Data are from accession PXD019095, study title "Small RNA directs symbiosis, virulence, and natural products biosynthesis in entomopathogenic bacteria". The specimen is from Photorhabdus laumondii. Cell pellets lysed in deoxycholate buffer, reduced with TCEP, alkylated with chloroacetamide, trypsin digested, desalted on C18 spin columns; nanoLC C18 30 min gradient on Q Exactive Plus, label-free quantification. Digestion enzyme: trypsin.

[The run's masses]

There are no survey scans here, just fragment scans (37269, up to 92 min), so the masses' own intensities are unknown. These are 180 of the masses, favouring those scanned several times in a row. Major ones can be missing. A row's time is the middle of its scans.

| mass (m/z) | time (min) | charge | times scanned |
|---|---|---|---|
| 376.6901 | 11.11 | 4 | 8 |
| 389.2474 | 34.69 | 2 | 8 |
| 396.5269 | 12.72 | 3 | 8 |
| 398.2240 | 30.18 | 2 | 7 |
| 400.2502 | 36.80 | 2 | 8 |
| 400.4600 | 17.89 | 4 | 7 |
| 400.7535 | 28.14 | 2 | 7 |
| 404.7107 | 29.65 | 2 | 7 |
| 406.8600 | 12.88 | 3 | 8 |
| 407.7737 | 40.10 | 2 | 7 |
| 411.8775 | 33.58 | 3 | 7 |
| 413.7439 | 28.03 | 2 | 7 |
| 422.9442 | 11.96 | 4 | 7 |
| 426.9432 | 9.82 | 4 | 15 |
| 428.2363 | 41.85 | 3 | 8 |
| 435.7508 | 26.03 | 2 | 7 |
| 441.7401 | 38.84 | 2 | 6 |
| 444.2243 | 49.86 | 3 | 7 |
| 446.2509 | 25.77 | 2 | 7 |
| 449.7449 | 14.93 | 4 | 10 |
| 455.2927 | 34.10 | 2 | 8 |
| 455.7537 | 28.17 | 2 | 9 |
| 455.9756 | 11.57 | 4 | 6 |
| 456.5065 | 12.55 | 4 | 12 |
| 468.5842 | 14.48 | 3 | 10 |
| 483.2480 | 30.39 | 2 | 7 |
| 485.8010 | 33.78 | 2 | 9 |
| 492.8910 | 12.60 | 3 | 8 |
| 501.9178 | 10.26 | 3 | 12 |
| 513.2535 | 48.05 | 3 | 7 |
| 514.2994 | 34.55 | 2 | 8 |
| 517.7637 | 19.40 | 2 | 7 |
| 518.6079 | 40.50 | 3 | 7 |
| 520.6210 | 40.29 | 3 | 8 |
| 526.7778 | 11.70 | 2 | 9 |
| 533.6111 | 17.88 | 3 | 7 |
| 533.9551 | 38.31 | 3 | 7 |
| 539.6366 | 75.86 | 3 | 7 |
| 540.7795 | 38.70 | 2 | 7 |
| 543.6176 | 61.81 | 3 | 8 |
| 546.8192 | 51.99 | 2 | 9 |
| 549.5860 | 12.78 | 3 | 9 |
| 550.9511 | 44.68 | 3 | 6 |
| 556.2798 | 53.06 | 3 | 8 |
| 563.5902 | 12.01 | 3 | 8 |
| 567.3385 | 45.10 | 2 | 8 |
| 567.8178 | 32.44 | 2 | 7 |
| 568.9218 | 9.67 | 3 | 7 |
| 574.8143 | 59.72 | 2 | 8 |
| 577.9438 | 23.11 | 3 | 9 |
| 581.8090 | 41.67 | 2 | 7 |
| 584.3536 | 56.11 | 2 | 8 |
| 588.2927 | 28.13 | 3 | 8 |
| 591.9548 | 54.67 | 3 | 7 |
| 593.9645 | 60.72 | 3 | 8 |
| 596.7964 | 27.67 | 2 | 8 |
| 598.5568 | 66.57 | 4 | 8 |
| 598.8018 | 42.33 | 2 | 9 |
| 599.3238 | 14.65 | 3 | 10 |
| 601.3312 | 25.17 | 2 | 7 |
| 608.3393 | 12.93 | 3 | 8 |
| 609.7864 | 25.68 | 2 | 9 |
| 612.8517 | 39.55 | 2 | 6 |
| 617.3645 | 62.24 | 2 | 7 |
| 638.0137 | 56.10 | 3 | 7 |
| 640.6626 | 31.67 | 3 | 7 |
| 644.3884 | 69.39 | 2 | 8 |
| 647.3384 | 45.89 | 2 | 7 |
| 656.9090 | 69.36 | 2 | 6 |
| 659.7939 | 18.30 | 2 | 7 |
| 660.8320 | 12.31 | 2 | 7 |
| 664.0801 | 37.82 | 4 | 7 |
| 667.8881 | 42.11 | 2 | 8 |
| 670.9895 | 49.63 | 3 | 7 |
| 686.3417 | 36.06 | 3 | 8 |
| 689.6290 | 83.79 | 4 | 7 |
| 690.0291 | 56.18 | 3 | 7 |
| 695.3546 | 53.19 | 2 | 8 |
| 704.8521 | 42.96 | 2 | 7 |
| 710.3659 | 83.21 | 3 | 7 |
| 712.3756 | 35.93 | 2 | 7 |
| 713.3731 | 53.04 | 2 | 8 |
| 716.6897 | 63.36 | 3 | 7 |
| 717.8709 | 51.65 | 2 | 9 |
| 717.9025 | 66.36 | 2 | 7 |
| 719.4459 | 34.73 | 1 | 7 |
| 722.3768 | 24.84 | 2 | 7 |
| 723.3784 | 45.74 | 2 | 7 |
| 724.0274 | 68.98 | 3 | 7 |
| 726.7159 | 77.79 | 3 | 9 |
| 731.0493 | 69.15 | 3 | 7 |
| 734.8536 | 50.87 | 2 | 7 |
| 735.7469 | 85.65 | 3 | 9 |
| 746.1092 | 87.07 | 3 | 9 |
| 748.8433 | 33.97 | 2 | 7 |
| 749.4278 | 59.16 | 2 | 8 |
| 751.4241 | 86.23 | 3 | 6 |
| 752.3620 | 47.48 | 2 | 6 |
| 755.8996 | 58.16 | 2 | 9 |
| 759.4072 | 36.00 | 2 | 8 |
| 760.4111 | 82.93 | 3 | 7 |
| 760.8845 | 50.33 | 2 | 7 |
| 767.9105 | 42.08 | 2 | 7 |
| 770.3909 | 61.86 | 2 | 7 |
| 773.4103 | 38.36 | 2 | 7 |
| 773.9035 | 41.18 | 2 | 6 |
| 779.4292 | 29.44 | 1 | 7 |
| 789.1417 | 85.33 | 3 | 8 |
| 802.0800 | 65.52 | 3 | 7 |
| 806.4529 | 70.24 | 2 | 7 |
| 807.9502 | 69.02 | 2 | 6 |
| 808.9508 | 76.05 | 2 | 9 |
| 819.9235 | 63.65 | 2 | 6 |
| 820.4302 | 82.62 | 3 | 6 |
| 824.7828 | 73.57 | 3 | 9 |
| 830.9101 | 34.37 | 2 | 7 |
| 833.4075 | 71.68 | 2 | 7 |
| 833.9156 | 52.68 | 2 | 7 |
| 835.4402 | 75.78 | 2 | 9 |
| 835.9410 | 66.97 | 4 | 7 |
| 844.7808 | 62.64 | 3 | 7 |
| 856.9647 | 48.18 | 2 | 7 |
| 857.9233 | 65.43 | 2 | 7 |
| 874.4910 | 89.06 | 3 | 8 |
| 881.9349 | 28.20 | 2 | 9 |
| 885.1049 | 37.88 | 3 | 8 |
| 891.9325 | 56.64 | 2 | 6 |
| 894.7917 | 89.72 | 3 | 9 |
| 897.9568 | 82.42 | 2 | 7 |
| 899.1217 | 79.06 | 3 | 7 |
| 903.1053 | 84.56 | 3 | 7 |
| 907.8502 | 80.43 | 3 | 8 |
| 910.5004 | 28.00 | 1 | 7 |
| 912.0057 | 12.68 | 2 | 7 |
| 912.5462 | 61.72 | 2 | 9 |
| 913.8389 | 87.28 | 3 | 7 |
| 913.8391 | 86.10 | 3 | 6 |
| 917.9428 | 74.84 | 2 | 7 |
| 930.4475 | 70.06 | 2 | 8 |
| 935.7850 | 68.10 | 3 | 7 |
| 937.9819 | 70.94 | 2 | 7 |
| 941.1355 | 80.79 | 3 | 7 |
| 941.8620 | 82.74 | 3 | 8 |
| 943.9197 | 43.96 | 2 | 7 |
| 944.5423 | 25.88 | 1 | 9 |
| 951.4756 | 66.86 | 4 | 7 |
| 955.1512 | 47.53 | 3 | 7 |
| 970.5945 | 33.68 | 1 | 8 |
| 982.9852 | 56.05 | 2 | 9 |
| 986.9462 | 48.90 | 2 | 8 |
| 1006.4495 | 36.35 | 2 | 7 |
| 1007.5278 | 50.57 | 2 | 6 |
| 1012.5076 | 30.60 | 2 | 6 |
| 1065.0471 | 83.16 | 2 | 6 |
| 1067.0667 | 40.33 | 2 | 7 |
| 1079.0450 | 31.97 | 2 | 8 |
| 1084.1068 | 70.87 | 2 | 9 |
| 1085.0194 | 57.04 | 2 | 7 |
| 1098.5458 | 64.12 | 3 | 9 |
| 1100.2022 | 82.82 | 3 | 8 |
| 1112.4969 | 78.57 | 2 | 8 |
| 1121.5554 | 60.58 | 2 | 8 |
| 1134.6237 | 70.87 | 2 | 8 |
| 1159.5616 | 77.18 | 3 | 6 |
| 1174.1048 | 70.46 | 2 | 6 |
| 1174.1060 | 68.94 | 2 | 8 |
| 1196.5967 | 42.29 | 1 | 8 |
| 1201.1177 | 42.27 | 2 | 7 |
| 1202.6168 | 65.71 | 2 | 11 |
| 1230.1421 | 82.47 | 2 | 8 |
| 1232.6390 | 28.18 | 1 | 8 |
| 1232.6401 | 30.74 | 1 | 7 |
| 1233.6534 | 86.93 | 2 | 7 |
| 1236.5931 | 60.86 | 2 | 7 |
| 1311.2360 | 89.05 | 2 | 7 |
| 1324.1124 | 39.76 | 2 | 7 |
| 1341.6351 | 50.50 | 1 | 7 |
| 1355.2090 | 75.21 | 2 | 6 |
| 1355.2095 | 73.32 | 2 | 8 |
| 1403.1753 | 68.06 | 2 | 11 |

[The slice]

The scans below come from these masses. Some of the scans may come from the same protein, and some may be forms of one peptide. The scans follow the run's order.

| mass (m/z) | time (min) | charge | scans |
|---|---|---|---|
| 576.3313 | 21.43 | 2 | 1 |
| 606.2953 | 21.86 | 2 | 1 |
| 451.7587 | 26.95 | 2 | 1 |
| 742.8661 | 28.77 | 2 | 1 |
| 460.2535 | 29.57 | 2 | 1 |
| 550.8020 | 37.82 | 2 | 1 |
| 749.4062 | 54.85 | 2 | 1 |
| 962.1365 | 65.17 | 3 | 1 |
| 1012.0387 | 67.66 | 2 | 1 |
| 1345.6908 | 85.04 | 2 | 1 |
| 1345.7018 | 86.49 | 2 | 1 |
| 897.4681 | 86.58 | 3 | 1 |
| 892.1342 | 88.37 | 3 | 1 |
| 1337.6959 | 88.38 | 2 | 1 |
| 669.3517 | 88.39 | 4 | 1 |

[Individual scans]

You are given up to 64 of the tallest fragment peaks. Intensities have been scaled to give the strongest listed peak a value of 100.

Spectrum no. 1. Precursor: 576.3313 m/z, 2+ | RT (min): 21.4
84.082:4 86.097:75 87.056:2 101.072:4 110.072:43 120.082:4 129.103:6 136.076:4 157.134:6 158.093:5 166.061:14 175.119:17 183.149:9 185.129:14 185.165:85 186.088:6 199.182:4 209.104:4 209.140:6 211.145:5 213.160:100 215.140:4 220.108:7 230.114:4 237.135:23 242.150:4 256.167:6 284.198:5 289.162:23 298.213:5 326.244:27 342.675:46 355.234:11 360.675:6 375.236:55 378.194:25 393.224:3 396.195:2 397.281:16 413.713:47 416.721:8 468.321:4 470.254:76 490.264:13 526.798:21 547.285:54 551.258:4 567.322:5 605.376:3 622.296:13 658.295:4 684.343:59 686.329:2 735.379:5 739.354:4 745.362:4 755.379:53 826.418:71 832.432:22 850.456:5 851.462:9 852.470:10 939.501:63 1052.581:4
Best hit: none found

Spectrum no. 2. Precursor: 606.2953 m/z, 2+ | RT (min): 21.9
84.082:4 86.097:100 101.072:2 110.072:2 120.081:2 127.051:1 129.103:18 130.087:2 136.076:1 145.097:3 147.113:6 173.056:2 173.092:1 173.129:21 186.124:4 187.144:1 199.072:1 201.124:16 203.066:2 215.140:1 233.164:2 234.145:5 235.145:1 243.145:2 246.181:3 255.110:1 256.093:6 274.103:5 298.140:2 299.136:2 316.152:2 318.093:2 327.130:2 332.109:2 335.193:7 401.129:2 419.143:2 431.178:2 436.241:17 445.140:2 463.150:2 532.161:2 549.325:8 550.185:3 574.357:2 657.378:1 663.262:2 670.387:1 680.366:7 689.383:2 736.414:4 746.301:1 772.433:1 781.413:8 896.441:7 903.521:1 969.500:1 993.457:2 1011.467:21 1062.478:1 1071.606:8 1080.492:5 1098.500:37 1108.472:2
Best hit: ISDDTMITTSK - firm
From: UPF0301 protein plu1183 (plu1183, Q7N7G6)
Ions assigned:
* 84.08 = immonium K-NH3
* 86.10 = immonium L/I
* 129.10 = y1-H2O
* 130.09 = y1-NH3
* 147.11 = y1
* 173.13 = a2
* 187.14 = internal-IT-CO
* 201.12 = b2
* 203.07 = internal-SD
* 215.14 = internal-IT
* 234.15 = y2
* 235.15 = y2 isotope
* 298.14 = b3-H2O
* 316.15 = b3
* 318.09 = internal-SDD
* 332.11 = internal-DDT
* 335.19 = y3
* 419.14 = internal-SDDT
* 431.18 = b4
* 436.24 = y4
* 463.15 = internal-DDTM
* 549.33 = y5
* 663.26 = b6
* 680.37 = y6
* 781.41 = y7
* 896.44 = y8
* 993.46 = y9-H2O
* 1011.47 = y9
* 1080.49 = y10-H2O
* 1098.50 = y10

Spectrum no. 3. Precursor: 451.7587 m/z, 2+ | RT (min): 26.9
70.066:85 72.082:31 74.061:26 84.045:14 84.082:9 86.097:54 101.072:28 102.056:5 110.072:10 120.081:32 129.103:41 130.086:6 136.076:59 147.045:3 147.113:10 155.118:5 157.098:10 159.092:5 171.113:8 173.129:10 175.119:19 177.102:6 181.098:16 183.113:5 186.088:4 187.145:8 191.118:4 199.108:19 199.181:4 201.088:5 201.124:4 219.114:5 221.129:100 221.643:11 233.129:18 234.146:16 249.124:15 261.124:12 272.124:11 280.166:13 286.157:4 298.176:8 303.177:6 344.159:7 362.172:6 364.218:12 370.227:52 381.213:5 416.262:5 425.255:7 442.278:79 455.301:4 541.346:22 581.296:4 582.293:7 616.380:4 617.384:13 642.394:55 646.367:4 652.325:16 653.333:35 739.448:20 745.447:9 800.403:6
Best hit: YPTVPAVR - firm
From: GNAT family N-acetyltransferase (GPY51_05530, A0A6L9JNP7)
Ions assigned:
* 70.07 = immonium P
* 72.08 = immonium V
* 74.06 = immonium T
* 136.08 = immonium Y
* 171.11 = internal-AV
* 173.13 = internal-TV-CO
* 175.12 = y1
* 181.10 = internal-PT-H2O
* 183.11 = internal-TV-H2O
* 199.11 = internal-PT
* 201.12 = internal-TV
* 221.64 = y4^2+
* 233.13 = a2
* 261.12 = b2
* 280.17 = internal-PTV-H2O
* 298.18 = internal-PTV
* 344.16 = b3-H2O
* 362.17 = b3
* 370.23 = y7^2+
* 425.26 = y4-NH3
* 442.28 = y4
* 541.35 = y5
* 642.39 = y6
* 739.45 = y7

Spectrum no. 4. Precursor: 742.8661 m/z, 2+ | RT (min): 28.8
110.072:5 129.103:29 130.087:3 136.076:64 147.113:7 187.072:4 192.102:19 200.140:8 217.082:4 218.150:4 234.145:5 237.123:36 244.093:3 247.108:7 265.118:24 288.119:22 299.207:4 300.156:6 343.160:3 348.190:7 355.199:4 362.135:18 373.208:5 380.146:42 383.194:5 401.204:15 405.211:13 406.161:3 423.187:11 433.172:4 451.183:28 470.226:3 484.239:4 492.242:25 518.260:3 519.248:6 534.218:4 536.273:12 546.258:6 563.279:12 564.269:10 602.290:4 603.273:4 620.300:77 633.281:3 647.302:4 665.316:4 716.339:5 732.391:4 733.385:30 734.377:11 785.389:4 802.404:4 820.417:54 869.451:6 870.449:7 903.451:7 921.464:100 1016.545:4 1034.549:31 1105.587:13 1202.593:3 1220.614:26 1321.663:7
Best hit: YTDALTSIGASGNSK - firm
From: Protein QmcA (GPY51_11310, A0A6L9JKT9)
Ions assigned:
* 129.10 = y1-H2O
* 130.09 = y1-NH3
* 136.08 = immonium Y
* 147.11 = y1
* 187.07 = internal-DA
* 217.08 = internal-TD
* 234.15 = y2
* 237.12 = a2
* 247.11 = b2-H2O
* 265.12 = b2
* 288.12 = internal-TDA
* 300.16 = internal-DAL
* 348.19 = y3
* 362.14 = b3-H2O
* 373.21 = internal-ALTS
* 380.15 = b3
* 401.20 = internal-TDAL
* 405.21 = y4
* 423.19 = a4
* 433.17 = b4-H2O
* 451.18 = b4
* 492.24 = y5
* 536.27 = a5
* 546.26 = b5-H2O
* 563.28 = y6
* 564.27 = b5
* 602.29 = y7-H2O
* 603.27 = y7-NH3
* 620.30 = y7
* 647.30 = b6-H2O
* 665.32 = b6
* 733.39 = y8
* 734.38 = y8 isotope
* 802.40 = y9-H2O
* 820.42 = y9
* 903.45 = y10-H2O
* 921.46 = y10
* 1016.55 = y11-H2O
* 1034.55 = y11
* 1105.59 = y12
* 1202.59 = y13-H2O
* 1220.61 = y13
* 1321.66 = y14

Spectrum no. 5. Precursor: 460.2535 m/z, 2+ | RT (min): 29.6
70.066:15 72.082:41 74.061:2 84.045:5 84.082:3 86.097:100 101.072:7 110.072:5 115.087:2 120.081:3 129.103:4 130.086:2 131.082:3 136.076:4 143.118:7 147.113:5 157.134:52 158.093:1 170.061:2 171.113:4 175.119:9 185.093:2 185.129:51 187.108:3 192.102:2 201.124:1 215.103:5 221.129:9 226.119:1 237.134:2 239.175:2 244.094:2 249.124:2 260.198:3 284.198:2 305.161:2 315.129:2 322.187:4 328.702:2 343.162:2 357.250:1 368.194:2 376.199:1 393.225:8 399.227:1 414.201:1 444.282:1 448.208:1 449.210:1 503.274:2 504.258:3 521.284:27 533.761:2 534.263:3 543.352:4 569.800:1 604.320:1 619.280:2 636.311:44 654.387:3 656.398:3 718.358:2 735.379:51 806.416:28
Best hit: LAVDQAFR - firm
From: GNAT family N-acetyltransferase (GPY51_05530, A0A6L9JNP7)
Ions assigned:
* 72.08 = immonium V
* 84.05 = immonium Q-NH3
* 86.10 = immonium L/I
* 101.07 = immonium Q
* 120.08 = immonium F
* 143.12 = internal-AV-CO
* 157.13 = a2
* 158.09 = y1-NH3
* 171.11 = internal-AV
* 175.12 = y1
* 185.13 = b2
* 187.11 = internal-VD-CO
* 215.10 = internal-VD
* 244.09 = internal-DQ
* 284.20 = b3
* 305.16 = y2-NH3
* 315.13 = internal-DQA
* 322.19 = y2
* 343.16 = internal-VDQ
* 368.19 = y6^2+
* 376.20 = y3-NH3
* 393.23 = y3
* 399.23 = b4
* 414.20 = internal-AVDQ
* 503.27 = y4-H2O
* 504.26 = y4-NH3
* 521.28 = y4
* 619.28 = y5-NH3
* 636.31 = y5
* 718.36 = y6-NH3
* 735.38 = y6
* 806.42 = y7

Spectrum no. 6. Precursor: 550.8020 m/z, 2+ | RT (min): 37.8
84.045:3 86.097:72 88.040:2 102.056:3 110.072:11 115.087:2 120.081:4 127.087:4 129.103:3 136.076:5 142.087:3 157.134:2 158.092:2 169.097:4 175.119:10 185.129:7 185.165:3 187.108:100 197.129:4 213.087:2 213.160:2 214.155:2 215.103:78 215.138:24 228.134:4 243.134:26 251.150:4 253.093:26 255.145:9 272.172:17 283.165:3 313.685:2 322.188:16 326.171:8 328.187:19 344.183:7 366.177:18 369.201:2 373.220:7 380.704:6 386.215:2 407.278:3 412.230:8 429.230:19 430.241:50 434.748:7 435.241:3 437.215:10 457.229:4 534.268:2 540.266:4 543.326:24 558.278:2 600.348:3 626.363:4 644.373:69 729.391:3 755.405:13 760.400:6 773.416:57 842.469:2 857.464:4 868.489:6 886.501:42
Best hit: DVLETLGTPR - firm
From: UPF0301 protein plu1183 (plu1183, Q7N7G6)
Ions assigned:
* 84.05 = immonium E-H2O
* 86.10 = immonium L/I
* 88.04 = a1
* 102.06 = immonium E
* 158.09 = y1-NH3
* 175.12 = y1
* 185.17 = internal-VL-CO
* 187.11 = a2
* 197.13 = internal-TL-H2O
* 213.16 = internal-VL
* 215.10 = b2
* 215.14 = internal-TL
* 243.13 = internal-LE
* 255.15 = y2-NH3
* 272.17 = y2
* 313.69 = y6-H2O^2+
* 326.17 = internal-LET-H2O
* 328.19 = b3
* 344.18 = internal-LET
* 373.22 = y3
* 412.23 = y4-H2O
* 429.23 = a4
* 430.24 = y4
* 434.75 = y8-H2O^2+
* 435.24 = y8-NH3^2+
* 457.23 = b4
* 540.27 = b5-H2O
* 543.33 = y5
* 558.28 = b5
* 626.36 = y6-H2O
* 644.37 = y6
* 755.41 = y7-H2O
* 773.42 = y7
* 868.49 = y8-H2O
* 886.50 = y8

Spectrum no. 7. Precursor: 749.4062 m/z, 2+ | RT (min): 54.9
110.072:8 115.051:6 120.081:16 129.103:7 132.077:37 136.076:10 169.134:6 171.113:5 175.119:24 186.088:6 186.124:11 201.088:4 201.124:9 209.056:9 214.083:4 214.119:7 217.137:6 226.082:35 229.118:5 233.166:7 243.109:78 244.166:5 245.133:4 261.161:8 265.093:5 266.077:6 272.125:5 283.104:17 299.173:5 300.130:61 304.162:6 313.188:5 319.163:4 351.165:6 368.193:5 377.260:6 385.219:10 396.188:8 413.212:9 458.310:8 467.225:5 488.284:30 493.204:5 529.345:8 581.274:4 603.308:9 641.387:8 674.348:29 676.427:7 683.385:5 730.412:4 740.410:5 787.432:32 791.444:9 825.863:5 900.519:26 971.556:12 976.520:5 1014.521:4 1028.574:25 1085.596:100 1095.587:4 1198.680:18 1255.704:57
Best hit: NQGLGGALLADAIER - firm
From: GNAT family N-acetyltransferase (GPY51_05530, A0A6L9JNP7)
Ions assigned:
* 115.05 = internal-GG
* 175.12 = y1
* 186.09 = internal-QG
* 226.08 = b2-NH3
* 243.11 = b2
* 283.10 = b3-NH3
* 299.17 = internal-QGL
* 300.13 = b3
* 304.16 = y2
* 385.22 = a4
* 396.19 = b4-NH3
* 413.21 = b4
* 488.28 = y4
* 581.27 = b7-NH3
* 603.31 = y5
* 674.35 = y6
* 683.39 = y14-H2O^2+
* 787.43 = y7
* 900.52 = y8
* 971.56 = y9
* 1028.57 = y10
* 1085.60 = y11
* 1198.68 = y12
* 1255.70 = y13
Apparently also in the isolation window: LGMASTGHAGGIHNWC[+57.0215]IAGQGQDFAGLLR (4+), giving b2 171.11, y4 458.31, y5 529.35, y7 791.44, y9 976.52

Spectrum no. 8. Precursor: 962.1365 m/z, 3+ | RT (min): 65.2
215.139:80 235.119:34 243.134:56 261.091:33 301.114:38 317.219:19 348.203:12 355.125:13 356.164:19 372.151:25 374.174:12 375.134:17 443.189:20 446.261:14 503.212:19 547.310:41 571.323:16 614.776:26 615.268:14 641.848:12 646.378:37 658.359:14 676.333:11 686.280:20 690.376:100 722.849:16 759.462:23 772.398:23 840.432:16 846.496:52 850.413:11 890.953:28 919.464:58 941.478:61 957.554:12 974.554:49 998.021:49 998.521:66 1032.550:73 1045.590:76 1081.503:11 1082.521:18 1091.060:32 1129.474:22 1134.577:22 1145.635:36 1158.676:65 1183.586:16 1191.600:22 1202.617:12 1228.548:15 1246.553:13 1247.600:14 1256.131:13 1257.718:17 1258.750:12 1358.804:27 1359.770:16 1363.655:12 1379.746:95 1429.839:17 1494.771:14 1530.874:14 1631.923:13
Best hit: EIMENSWLTTNADPHIIFNSPIADR - firm
From: UPF0301 protein plu1183 (plu1183, Q7N7G6)
Ions assigned:
* 215.14 = a2
* 235.12 = internal-PH
* 243.13 = b2
* 261.09 = internal-ME
* 301.11 = internal-NAD
* 348.20 = internal-PHI
* 356.16 = b3-H2O
* 374.17 = b3
* 375.13 = internal-MEN
* 503.21 = b4
* 571.32 = y5
* 641.85 = y11^2+
* 658.36 = y6
* 686.28 = b6-H2O
* 690.38 = y12^2+
* 772.40 = y7
* 840.43 = y15^2+
* 890.95 = y16^2+
* 919.46 = y8
* 941.48 = y17^2+
* 998.02 = y18^2+
* 998.52 = y18^2+ isotope
* 1032.55 = y9
* 1091.06 = y19^2+
* 1134.58 = y20^2+
* 1145.64 = y10
* 1191.60 = y21^2+
* 1247.60 = y22-NH3^2+
* 1256.13 = y22^2+
* 1379.75 = y12
* 1494.77 = y13

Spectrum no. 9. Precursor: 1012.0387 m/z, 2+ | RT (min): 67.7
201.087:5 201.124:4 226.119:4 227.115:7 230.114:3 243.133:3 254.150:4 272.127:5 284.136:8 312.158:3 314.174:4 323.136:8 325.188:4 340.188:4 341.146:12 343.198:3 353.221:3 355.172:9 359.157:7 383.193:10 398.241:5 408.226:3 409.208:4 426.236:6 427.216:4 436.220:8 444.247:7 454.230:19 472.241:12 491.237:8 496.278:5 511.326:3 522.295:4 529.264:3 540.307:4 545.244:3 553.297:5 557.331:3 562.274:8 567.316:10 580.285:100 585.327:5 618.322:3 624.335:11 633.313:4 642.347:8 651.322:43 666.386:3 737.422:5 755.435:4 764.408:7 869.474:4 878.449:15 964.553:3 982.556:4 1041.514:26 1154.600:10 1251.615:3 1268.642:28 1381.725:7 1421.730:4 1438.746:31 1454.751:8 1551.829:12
Best hit: EAASLLGINIYNIAPQAGHA - firm
From: UPF0301 protein plu1183 (plu1183, Q7N7G6)
Ions assigned:
* 201.09 = b2
* 201.12 = internal-SL
* 226.12 = internal-PQ
* 227.12 = y2
* 230.11 = internal-AAS
* 272.13 = b3
* 284.14 = y3
* 341.15 = b4-H2O
* 343.20 = internal-AASL
* 355.17 = y4
* 359.16 = b4
* 398.24 = internal-LGIN
* 444.25 = a5
* 454.23 = b5-H2O
* 472.24 = b5
* 491.24 = internal-PQAGH
* 557.33 = a6
* 567.32 = b6-H2O
* 580.29 = y6
* 585.33 = b6
* 624.34 = b7-H2O
* 642.35 = b7
* 651.32 = y7
* 737.42 = b8-H2O
* 755.44 = b8
* 764.41 = y8
* 869.47 = b9
* 878.45 = y9
* 964.55 = b10-H2O
* 982.56 = b10
* 1041.51 = y10
* 1154.60 = y11
* 1251.62 = y12-NH3
* 1268.64 = y12
* 1381.73 = y13
* 1421.73 = y14-NH3
* 1438.75 = y14
* 1551.83 = y15

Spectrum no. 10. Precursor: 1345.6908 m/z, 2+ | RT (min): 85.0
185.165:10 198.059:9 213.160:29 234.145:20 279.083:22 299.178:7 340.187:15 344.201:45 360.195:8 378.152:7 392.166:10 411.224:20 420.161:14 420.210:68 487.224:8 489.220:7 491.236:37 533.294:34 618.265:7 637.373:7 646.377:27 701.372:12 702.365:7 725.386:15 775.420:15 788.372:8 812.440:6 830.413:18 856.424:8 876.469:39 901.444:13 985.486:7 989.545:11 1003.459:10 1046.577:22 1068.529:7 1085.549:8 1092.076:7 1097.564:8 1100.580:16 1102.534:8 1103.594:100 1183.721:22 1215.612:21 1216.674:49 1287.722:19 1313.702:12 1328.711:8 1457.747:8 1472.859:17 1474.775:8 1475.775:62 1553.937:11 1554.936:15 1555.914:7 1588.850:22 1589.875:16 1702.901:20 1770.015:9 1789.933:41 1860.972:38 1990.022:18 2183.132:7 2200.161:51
Best hit: VIMM[+15.9949]PLEASNLMGAIGGITELIGESK - fair; VIM[+15.9949]MPLEASNLMGAIGGITELIGESK - speculative
From: Protein QmcA (GPY51_11310, A0A6L9JKT9)
Ions assigned for the first candidate:
* 185.17 = a2
* 213.16 = b2
* 234.15 = y2
* 279.08 = internal-MM[+15.9949]
* 340.19 = internal-PLE
* 344.20 = b3
* 392.17 = internal-IMM[+15.9949]
* 411.22 = internal-PLEA
* 420.21 = y4
* 487.22 = internal-M[+15.9949]PLE
* 489.22 = internal-IMM[+15.9949]P
* 491.24 = b4
* 533.29 = y5
* 637.37 = b6-CH4SO
* 646.38 = y6
* 701.37 = b6
* 702.37 = b6 isotope
* 775.42 = y7
* 830.41 = b7
* 876.47 = y8
* 901.44 = b8
* 989.55 = y9
* 1046.58 = y10
* 1092.08 = y22-NH3^2+
* 1100.58 = y22^2+
* 1102.53 = b10
* 1103.59 = y11
* 1215.61 = b11
* 1216.67 = y12
* 1287.72 = y13
* 1313.70 = p-CH4SO^2+
* 1475.78 = y15
* 1588.85 = y16
* 1589.88 = y16 isotope
* 1702.90 = y17
* 1789.93 = y18
* 1860.97 = y19
* 1990.02 = y20
* 2183.13 = y22-NH3
* 2200.16 = y22

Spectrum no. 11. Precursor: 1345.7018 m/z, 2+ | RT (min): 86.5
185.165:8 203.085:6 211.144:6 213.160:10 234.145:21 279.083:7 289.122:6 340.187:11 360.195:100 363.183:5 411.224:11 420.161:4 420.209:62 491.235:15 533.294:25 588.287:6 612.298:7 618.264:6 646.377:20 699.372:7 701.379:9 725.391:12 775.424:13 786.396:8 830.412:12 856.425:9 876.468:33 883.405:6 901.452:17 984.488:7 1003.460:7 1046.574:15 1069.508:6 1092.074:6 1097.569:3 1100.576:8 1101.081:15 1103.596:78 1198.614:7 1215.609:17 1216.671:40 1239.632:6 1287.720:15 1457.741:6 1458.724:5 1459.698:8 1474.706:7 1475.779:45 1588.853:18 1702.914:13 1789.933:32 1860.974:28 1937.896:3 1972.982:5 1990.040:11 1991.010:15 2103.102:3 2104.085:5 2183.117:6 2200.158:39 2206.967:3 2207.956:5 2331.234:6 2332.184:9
Best hit: VIM[+15.9949]MPLEASNLMGAIGGITELIGESK - good
From: Protein QmcA (GPY51_11310, A0A6L9JKT9)
Ions assigned:
* 185.17 = a2
* 211.14 = internal-PL
* 213.16 = b2
* 234.15 = y2
* 279.08 = internal-M[+15.9949]M
* 340.19 = internal-PLE
* 360.20 = b3
* 363.18 = y3
* 411.22 = internal-PLEA
* 420.21 = y4
* 491.24 = b4
* 533.29 = y5
* 588.29 = b5
* 612.30 = internal-PLEASN
* 646.38 = y6
* 701.38 = b6
* 775.42 = y7
* 830.41 = b7
* 876.47 = y8
* 901.45 = b8
* 1046.57 = y10
* 1092.07 = y22-NH3^2+
* 1100.58 = y22^2+
* 1101.08 = y22^2+ isotope
* 1103.60 = y11
* 1215.61 = b11
* 1216.67 = y12
* 1239.63 = y24^2+
* 1287.72 = y13
* 1474.71 = b14
* 1475.78 = y15
* 1588.85 = y16
* 1702.91 = y17
* 1789.93 = y18
* 1860.97 = y19
* 1972.98 = y20-NH3
* 1990.04 = y20
* 1991.01 = y20 isotope
* 2103.10 = y21
* 2104.09 = y21 isotope
* 2183.12 = y22-NH3
* 2200.16 = y22

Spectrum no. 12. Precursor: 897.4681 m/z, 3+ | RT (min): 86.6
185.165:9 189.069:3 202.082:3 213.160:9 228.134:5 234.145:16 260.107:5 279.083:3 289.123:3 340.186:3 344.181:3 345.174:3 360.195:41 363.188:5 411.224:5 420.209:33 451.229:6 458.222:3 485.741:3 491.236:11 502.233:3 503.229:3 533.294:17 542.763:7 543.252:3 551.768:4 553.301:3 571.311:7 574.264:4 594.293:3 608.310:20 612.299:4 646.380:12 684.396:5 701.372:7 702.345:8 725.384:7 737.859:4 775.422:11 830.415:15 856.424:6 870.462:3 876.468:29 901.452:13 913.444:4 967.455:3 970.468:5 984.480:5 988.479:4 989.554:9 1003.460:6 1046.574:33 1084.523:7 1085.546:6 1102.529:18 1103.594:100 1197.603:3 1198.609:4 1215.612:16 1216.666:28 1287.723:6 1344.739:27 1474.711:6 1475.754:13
The same neutral mass as scan 11, at another charge and at about the same time. Recurring here: that scan's y4, y5, y6, y7, y8, y10, y11 and y13.
Best hit: VIM[+15.9949]MPLEASNLMGAIGGITELIGESK - good
From: Protein QmcA (GPY51_11310, A0A6L9JKT9)
Ions assigned:
* 185.17 = a2
* 189.07 = internal-MG
* 202.08 = internal-SN
* 213.16 = b2
* 228.13 = internal-NL
* 234.15 = y2
* 260.11 = internal-MGA
* 279.08 = internal-M[+15.9949]M
* 340.19 = internal-PLE
* 344.18 = internal-ITE
* 345.17 = y3-H2O
* 360.20 = b3
* 363.19 = y3
* 411.22 = internal-PLEA
* 420.21 = y4
* 491.24 = b4
* 533.29 = y5
* 612.30 = internal-PLEASN
* 646.38 = y6
* 701.37 = b6
* 775.42 = y7
* 830.42 = b7
* 876.47 = y8
* 901.45 = b8
* 970.47 = b9-H2O
* 988.48 = b9
* 989.55 = y9
* 1046.57 = y10
* 1084.52 = b10-H2O
* 1102.53 = b10
* 1103.59 = y11
* 1197.60 = b11-H2O
* 1198.61 = b11-H2O isotope
* 1215.61 = b11
* 1287.72 = y13
* 1344.74 = y14
* 1474.71 = b14

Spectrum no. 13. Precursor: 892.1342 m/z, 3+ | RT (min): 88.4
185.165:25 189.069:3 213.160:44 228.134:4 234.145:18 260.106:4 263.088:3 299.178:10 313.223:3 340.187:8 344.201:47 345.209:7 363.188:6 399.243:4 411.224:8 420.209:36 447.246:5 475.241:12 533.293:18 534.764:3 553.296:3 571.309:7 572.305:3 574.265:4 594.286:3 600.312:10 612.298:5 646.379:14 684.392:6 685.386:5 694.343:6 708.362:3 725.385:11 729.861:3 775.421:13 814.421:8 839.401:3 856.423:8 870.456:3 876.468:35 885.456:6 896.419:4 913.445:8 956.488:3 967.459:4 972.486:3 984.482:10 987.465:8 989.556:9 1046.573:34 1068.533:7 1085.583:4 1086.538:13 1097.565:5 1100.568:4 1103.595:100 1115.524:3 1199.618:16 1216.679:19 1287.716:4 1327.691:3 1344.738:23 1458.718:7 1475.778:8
Relative to scan 12, the neutral mass is about 16.00 Da lighter. Recurring here: that scan's y6, y7, y8, y9, y10, y11, y13 and y14. Moved by the same mass: scan 12's b3 to 344.20, b4 to 475.24, b7 to 814.42, b8 to 885.46, b9 to 972.49.
Best hit: VIMMPLEASNLMGAIGGITELIGESK - firm
From: Protein QmcA (GPY51_11310, A0A6L9JKT9)
Ions assigned:
* 185.17 = a2
* 189.07 = internal-MG
* 213.16 = b2
* 228.13 = internal-NL
* 234.15 = y2
* 260.11 = internal-MGA
* 263.09 = internal-MM
* 340.19 = internal-PLE
* 344.20 = b3
* 345.21 = b3 isotope
* 363.19 = y3
* 411.22 = internal-PLEA
* 420.21 = y4
* 447.25 = a4
* 475.24 = b4
* 533.29 = y5
* 612.30 = internal-PLEASN
* 646.38 = y6
* 775.42 = y7
* 814.42 = b7
* 876.47 = y8
* 885.46 = b8
* 972.49 = b9
* 989.56 = y9
* 1046.57 = y10
* 1085.58 = y11-H2O
* 1086.54 = b10
* 1103.60 = y11
* 1199.62 = b11
* 1216.68 = y12
* 1287.72 = y13
* 1344.74 = y14
* 1458.72 = b14
* 1475.78 = y15

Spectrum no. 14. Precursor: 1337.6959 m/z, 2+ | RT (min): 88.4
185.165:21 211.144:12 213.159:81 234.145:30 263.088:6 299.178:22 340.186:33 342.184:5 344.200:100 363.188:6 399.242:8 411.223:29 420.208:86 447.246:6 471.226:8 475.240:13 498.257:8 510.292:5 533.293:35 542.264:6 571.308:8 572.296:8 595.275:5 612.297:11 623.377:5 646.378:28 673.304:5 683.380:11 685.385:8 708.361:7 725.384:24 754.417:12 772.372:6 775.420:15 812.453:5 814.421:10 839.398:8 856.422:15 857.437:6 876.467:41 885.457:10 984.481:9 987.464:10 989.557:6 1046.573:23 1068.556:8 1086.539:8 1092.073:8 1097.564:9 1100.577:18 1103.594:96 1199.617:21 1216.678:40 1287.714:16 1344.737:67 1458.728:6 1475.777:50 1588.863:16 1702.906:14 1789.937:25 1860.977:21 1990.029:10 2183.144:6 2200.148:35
Same neutral mass as scan 13, in a different charge state and at about the same time. Shared peaks include that scan's y8, y9, y10, y11, y12, y13, y14 and y15.
Best hit: VIMMPLEASNLMGAIGGITELIGESK - firm
From: Protein QmcA (GPY51_11310, A0A6L9JKT9)
Ions assigned:
* 185.17 = a2
* 211.14 = internal-PL
* 213.16 = b2
* 234.15 = y2
* 263.09 = internal-MM
* 340.19 = internal-PLE
* 342.18 = internal-MPL
* 344.20 = b3
* 363.19 = y3
* 411.22 = internal-PLEA
* 420.21 = y4
* 447.25 = a4
* 471.23 = internal-MPLE
* 475.24 = b4
* 498.26 = internal-PLEAS
* 533.29 = y5
* 572.30 = b5
* 612.30 = internal-PLEASN
* 646.38 = y6
* 685.39 = b6
* 775.42 = y7
* 814.42 = b7
* 876.47 = y8
* 885.46 = b8
* 989.56 = y9
* 1046.57 = y10
* 1086.54 = b10
* 1092.07 = y22-NH3^2+
* 1100.58 = y22^2+
* 1103.59 = y11
* 1199.62 = b11
* 1216.68 = y12
* 1287.71 = y13
* 1344.74 = y14
* 1458.73 = b14
* 1475.78 = y15
* 1588.86 = y16
* 1702.91 = y17
* 1789.94 = y18
* 1860.98 = y19
* 1990.03 = y20
* 2183.14 = y22-NH3
* 2200.15 = y22

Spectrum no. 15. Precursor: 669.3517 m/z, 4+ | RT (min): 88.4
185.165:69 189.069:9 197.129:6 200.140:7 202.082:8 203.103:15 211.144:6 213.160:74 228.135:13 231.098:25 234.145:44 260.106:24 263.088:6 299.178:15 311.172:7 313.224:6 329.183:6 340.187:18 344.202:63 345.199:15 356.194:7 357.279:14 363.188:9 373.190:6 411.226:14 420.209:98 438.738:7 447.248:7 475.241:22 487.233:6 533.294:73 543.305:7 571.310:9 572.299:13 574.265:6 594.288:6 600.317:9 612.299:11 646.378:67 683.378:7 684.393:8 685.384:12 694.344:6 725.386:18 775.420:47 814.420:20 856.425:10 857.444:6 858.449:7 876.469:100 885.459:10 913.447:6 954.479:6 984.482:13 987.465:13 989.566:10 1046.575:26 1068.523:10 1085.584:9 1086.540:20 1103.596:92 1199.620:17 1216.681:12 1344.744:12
The same neutral mass as scan 14, in a different charge state and at about the same time. Recurring here: scan 14's y5, y6, y7, y8, y10, y11, y12 and y14.
Best hit: VIMMPLEASNLMGAIGGITELIGESK - firm
From: Protein QmcA (GPY51_11310, A0A6L9JKT9)
Ions assigned:
* 185.17 = a2
* 189.07 = internal-MG
* 200.14 = internal-NL-CO
* 202.08 = internal-SN
* 203.10 = internal-TE-CO
* 211.14 = internal-PL
* 213.16 = b2
* 228.14 = internal-NL
* 231.10 = internal-TE
* 234.15 = y2
* 260.11 = internal-MGA
* 263.09 = internal-MM
* 329.18 = internal-GGIT
* 340.19 = internal-PLE
* 344.20 = b3
* 363.19 = y3
* 373.19 = internal-LMGA
* 411.23 = internal-PLEA
* 420.21 = y4
* 438.74 = y8^2+
* 447.25 = a4
* 475.24 = b4
* 533.29 = y5
* 572.30 = b5
* 612.30 = internal-PLEASN
* 646.38 = y6
* 685.38 = b6
* 775.42 = y7
* 814.42 = b7
* 876.47 = y8
* 885.46 = b8
* 954.48 = b9-H2O
* 1046.58 = y10
* 1068.52 = b10-H2O
* 1085.58 = y11-H2O
* 1086.54 = b10
* 1103.60 = y11
* 1199.62 = b11
* 1216.68 = y12
* 1344.74 = y14

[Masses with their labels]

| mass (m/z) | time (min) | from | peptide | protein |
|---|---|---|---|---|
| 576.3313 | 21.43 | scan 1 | unknown | - |
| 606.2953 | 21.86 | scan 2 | ISDDTMITTSK | plu1183 |
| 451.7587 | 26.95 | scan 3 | YPTVPAVR | GNAT family N-acetyltransferase (A0A6L9JNP7) |
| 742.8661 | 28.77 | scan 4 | YTDALTSIGASGNSK | Protein QmcA (A0A6L9JKT9) |
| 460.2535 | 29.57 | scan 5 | LAVDQAFR | GNAT family N-acetyltransferase (A0A6L9JNP7) |
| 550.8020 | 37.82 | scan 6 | DVLETLGTPR | plu1183 |
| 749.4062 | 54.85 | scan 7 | NQGLGGALLADAIER | GNAT family N-acetyltransferase (A0A6L9JNP7) |
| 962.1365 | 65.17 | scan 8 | EIMENSWLTTNADPHIIFNSPIADR | plu1183 |
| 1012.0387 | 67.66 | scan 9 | EAASLLGINIYNIAPQAGHA | plu1183 |
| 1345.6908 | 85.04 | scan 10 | VIMM[+15.9949]PLEASNLMGAIGGITELIGESK (site uncertain) | Protein QmcA (A0A6L9JKT9) |
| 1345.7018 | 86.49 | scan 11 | VIM[+15.9949]MPLEASNLMGAIGGITELIGESK | Protein QmcA (A0A6L9JKT9) |
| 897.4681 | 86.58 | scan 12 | VIM[+15.9949]MPLEASNLMGAIGGITELIGESK | Protein QmcA (A0A6L9JKT9) |
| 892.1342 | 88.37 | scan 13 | VIMMPLEASNLMGAIGGITELIGESK | Protein QmcA (A0A6L9JKT9) |
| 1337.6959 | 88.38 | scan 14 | VIMMPLEASNLMGAIGGITELIGESK | Protein QmcA (A0A6L9JKT9) |
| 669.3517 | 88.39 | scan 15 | VIMMPLEASNLMGAIGGITELIGESK | Protein QmcA (A0A6L9JKT9) |

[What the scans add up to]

- Scans 2, 6, 8 and 9: 4 peptides of UPF0301 protein plu1183 (plu1183, Q7N7G6). These scans cover residues 99-119, 141-165 and 168-187 of its 187 residues.
- Scans 3, 5 and 7: 3 peptides of GNAT family N-acetyltransferase (GPY51_05530, A0A6L9JNP7). These scans cover residues 82-89 and 93-115 of its 167 residues.
- Scans 4, 10, 11, 12, 13, 14 and 15: 2 peptides of Protein QmcA (GPY51_11310, A0A6L9JKT9). These scans cover residues 263-303 of its 306 residues.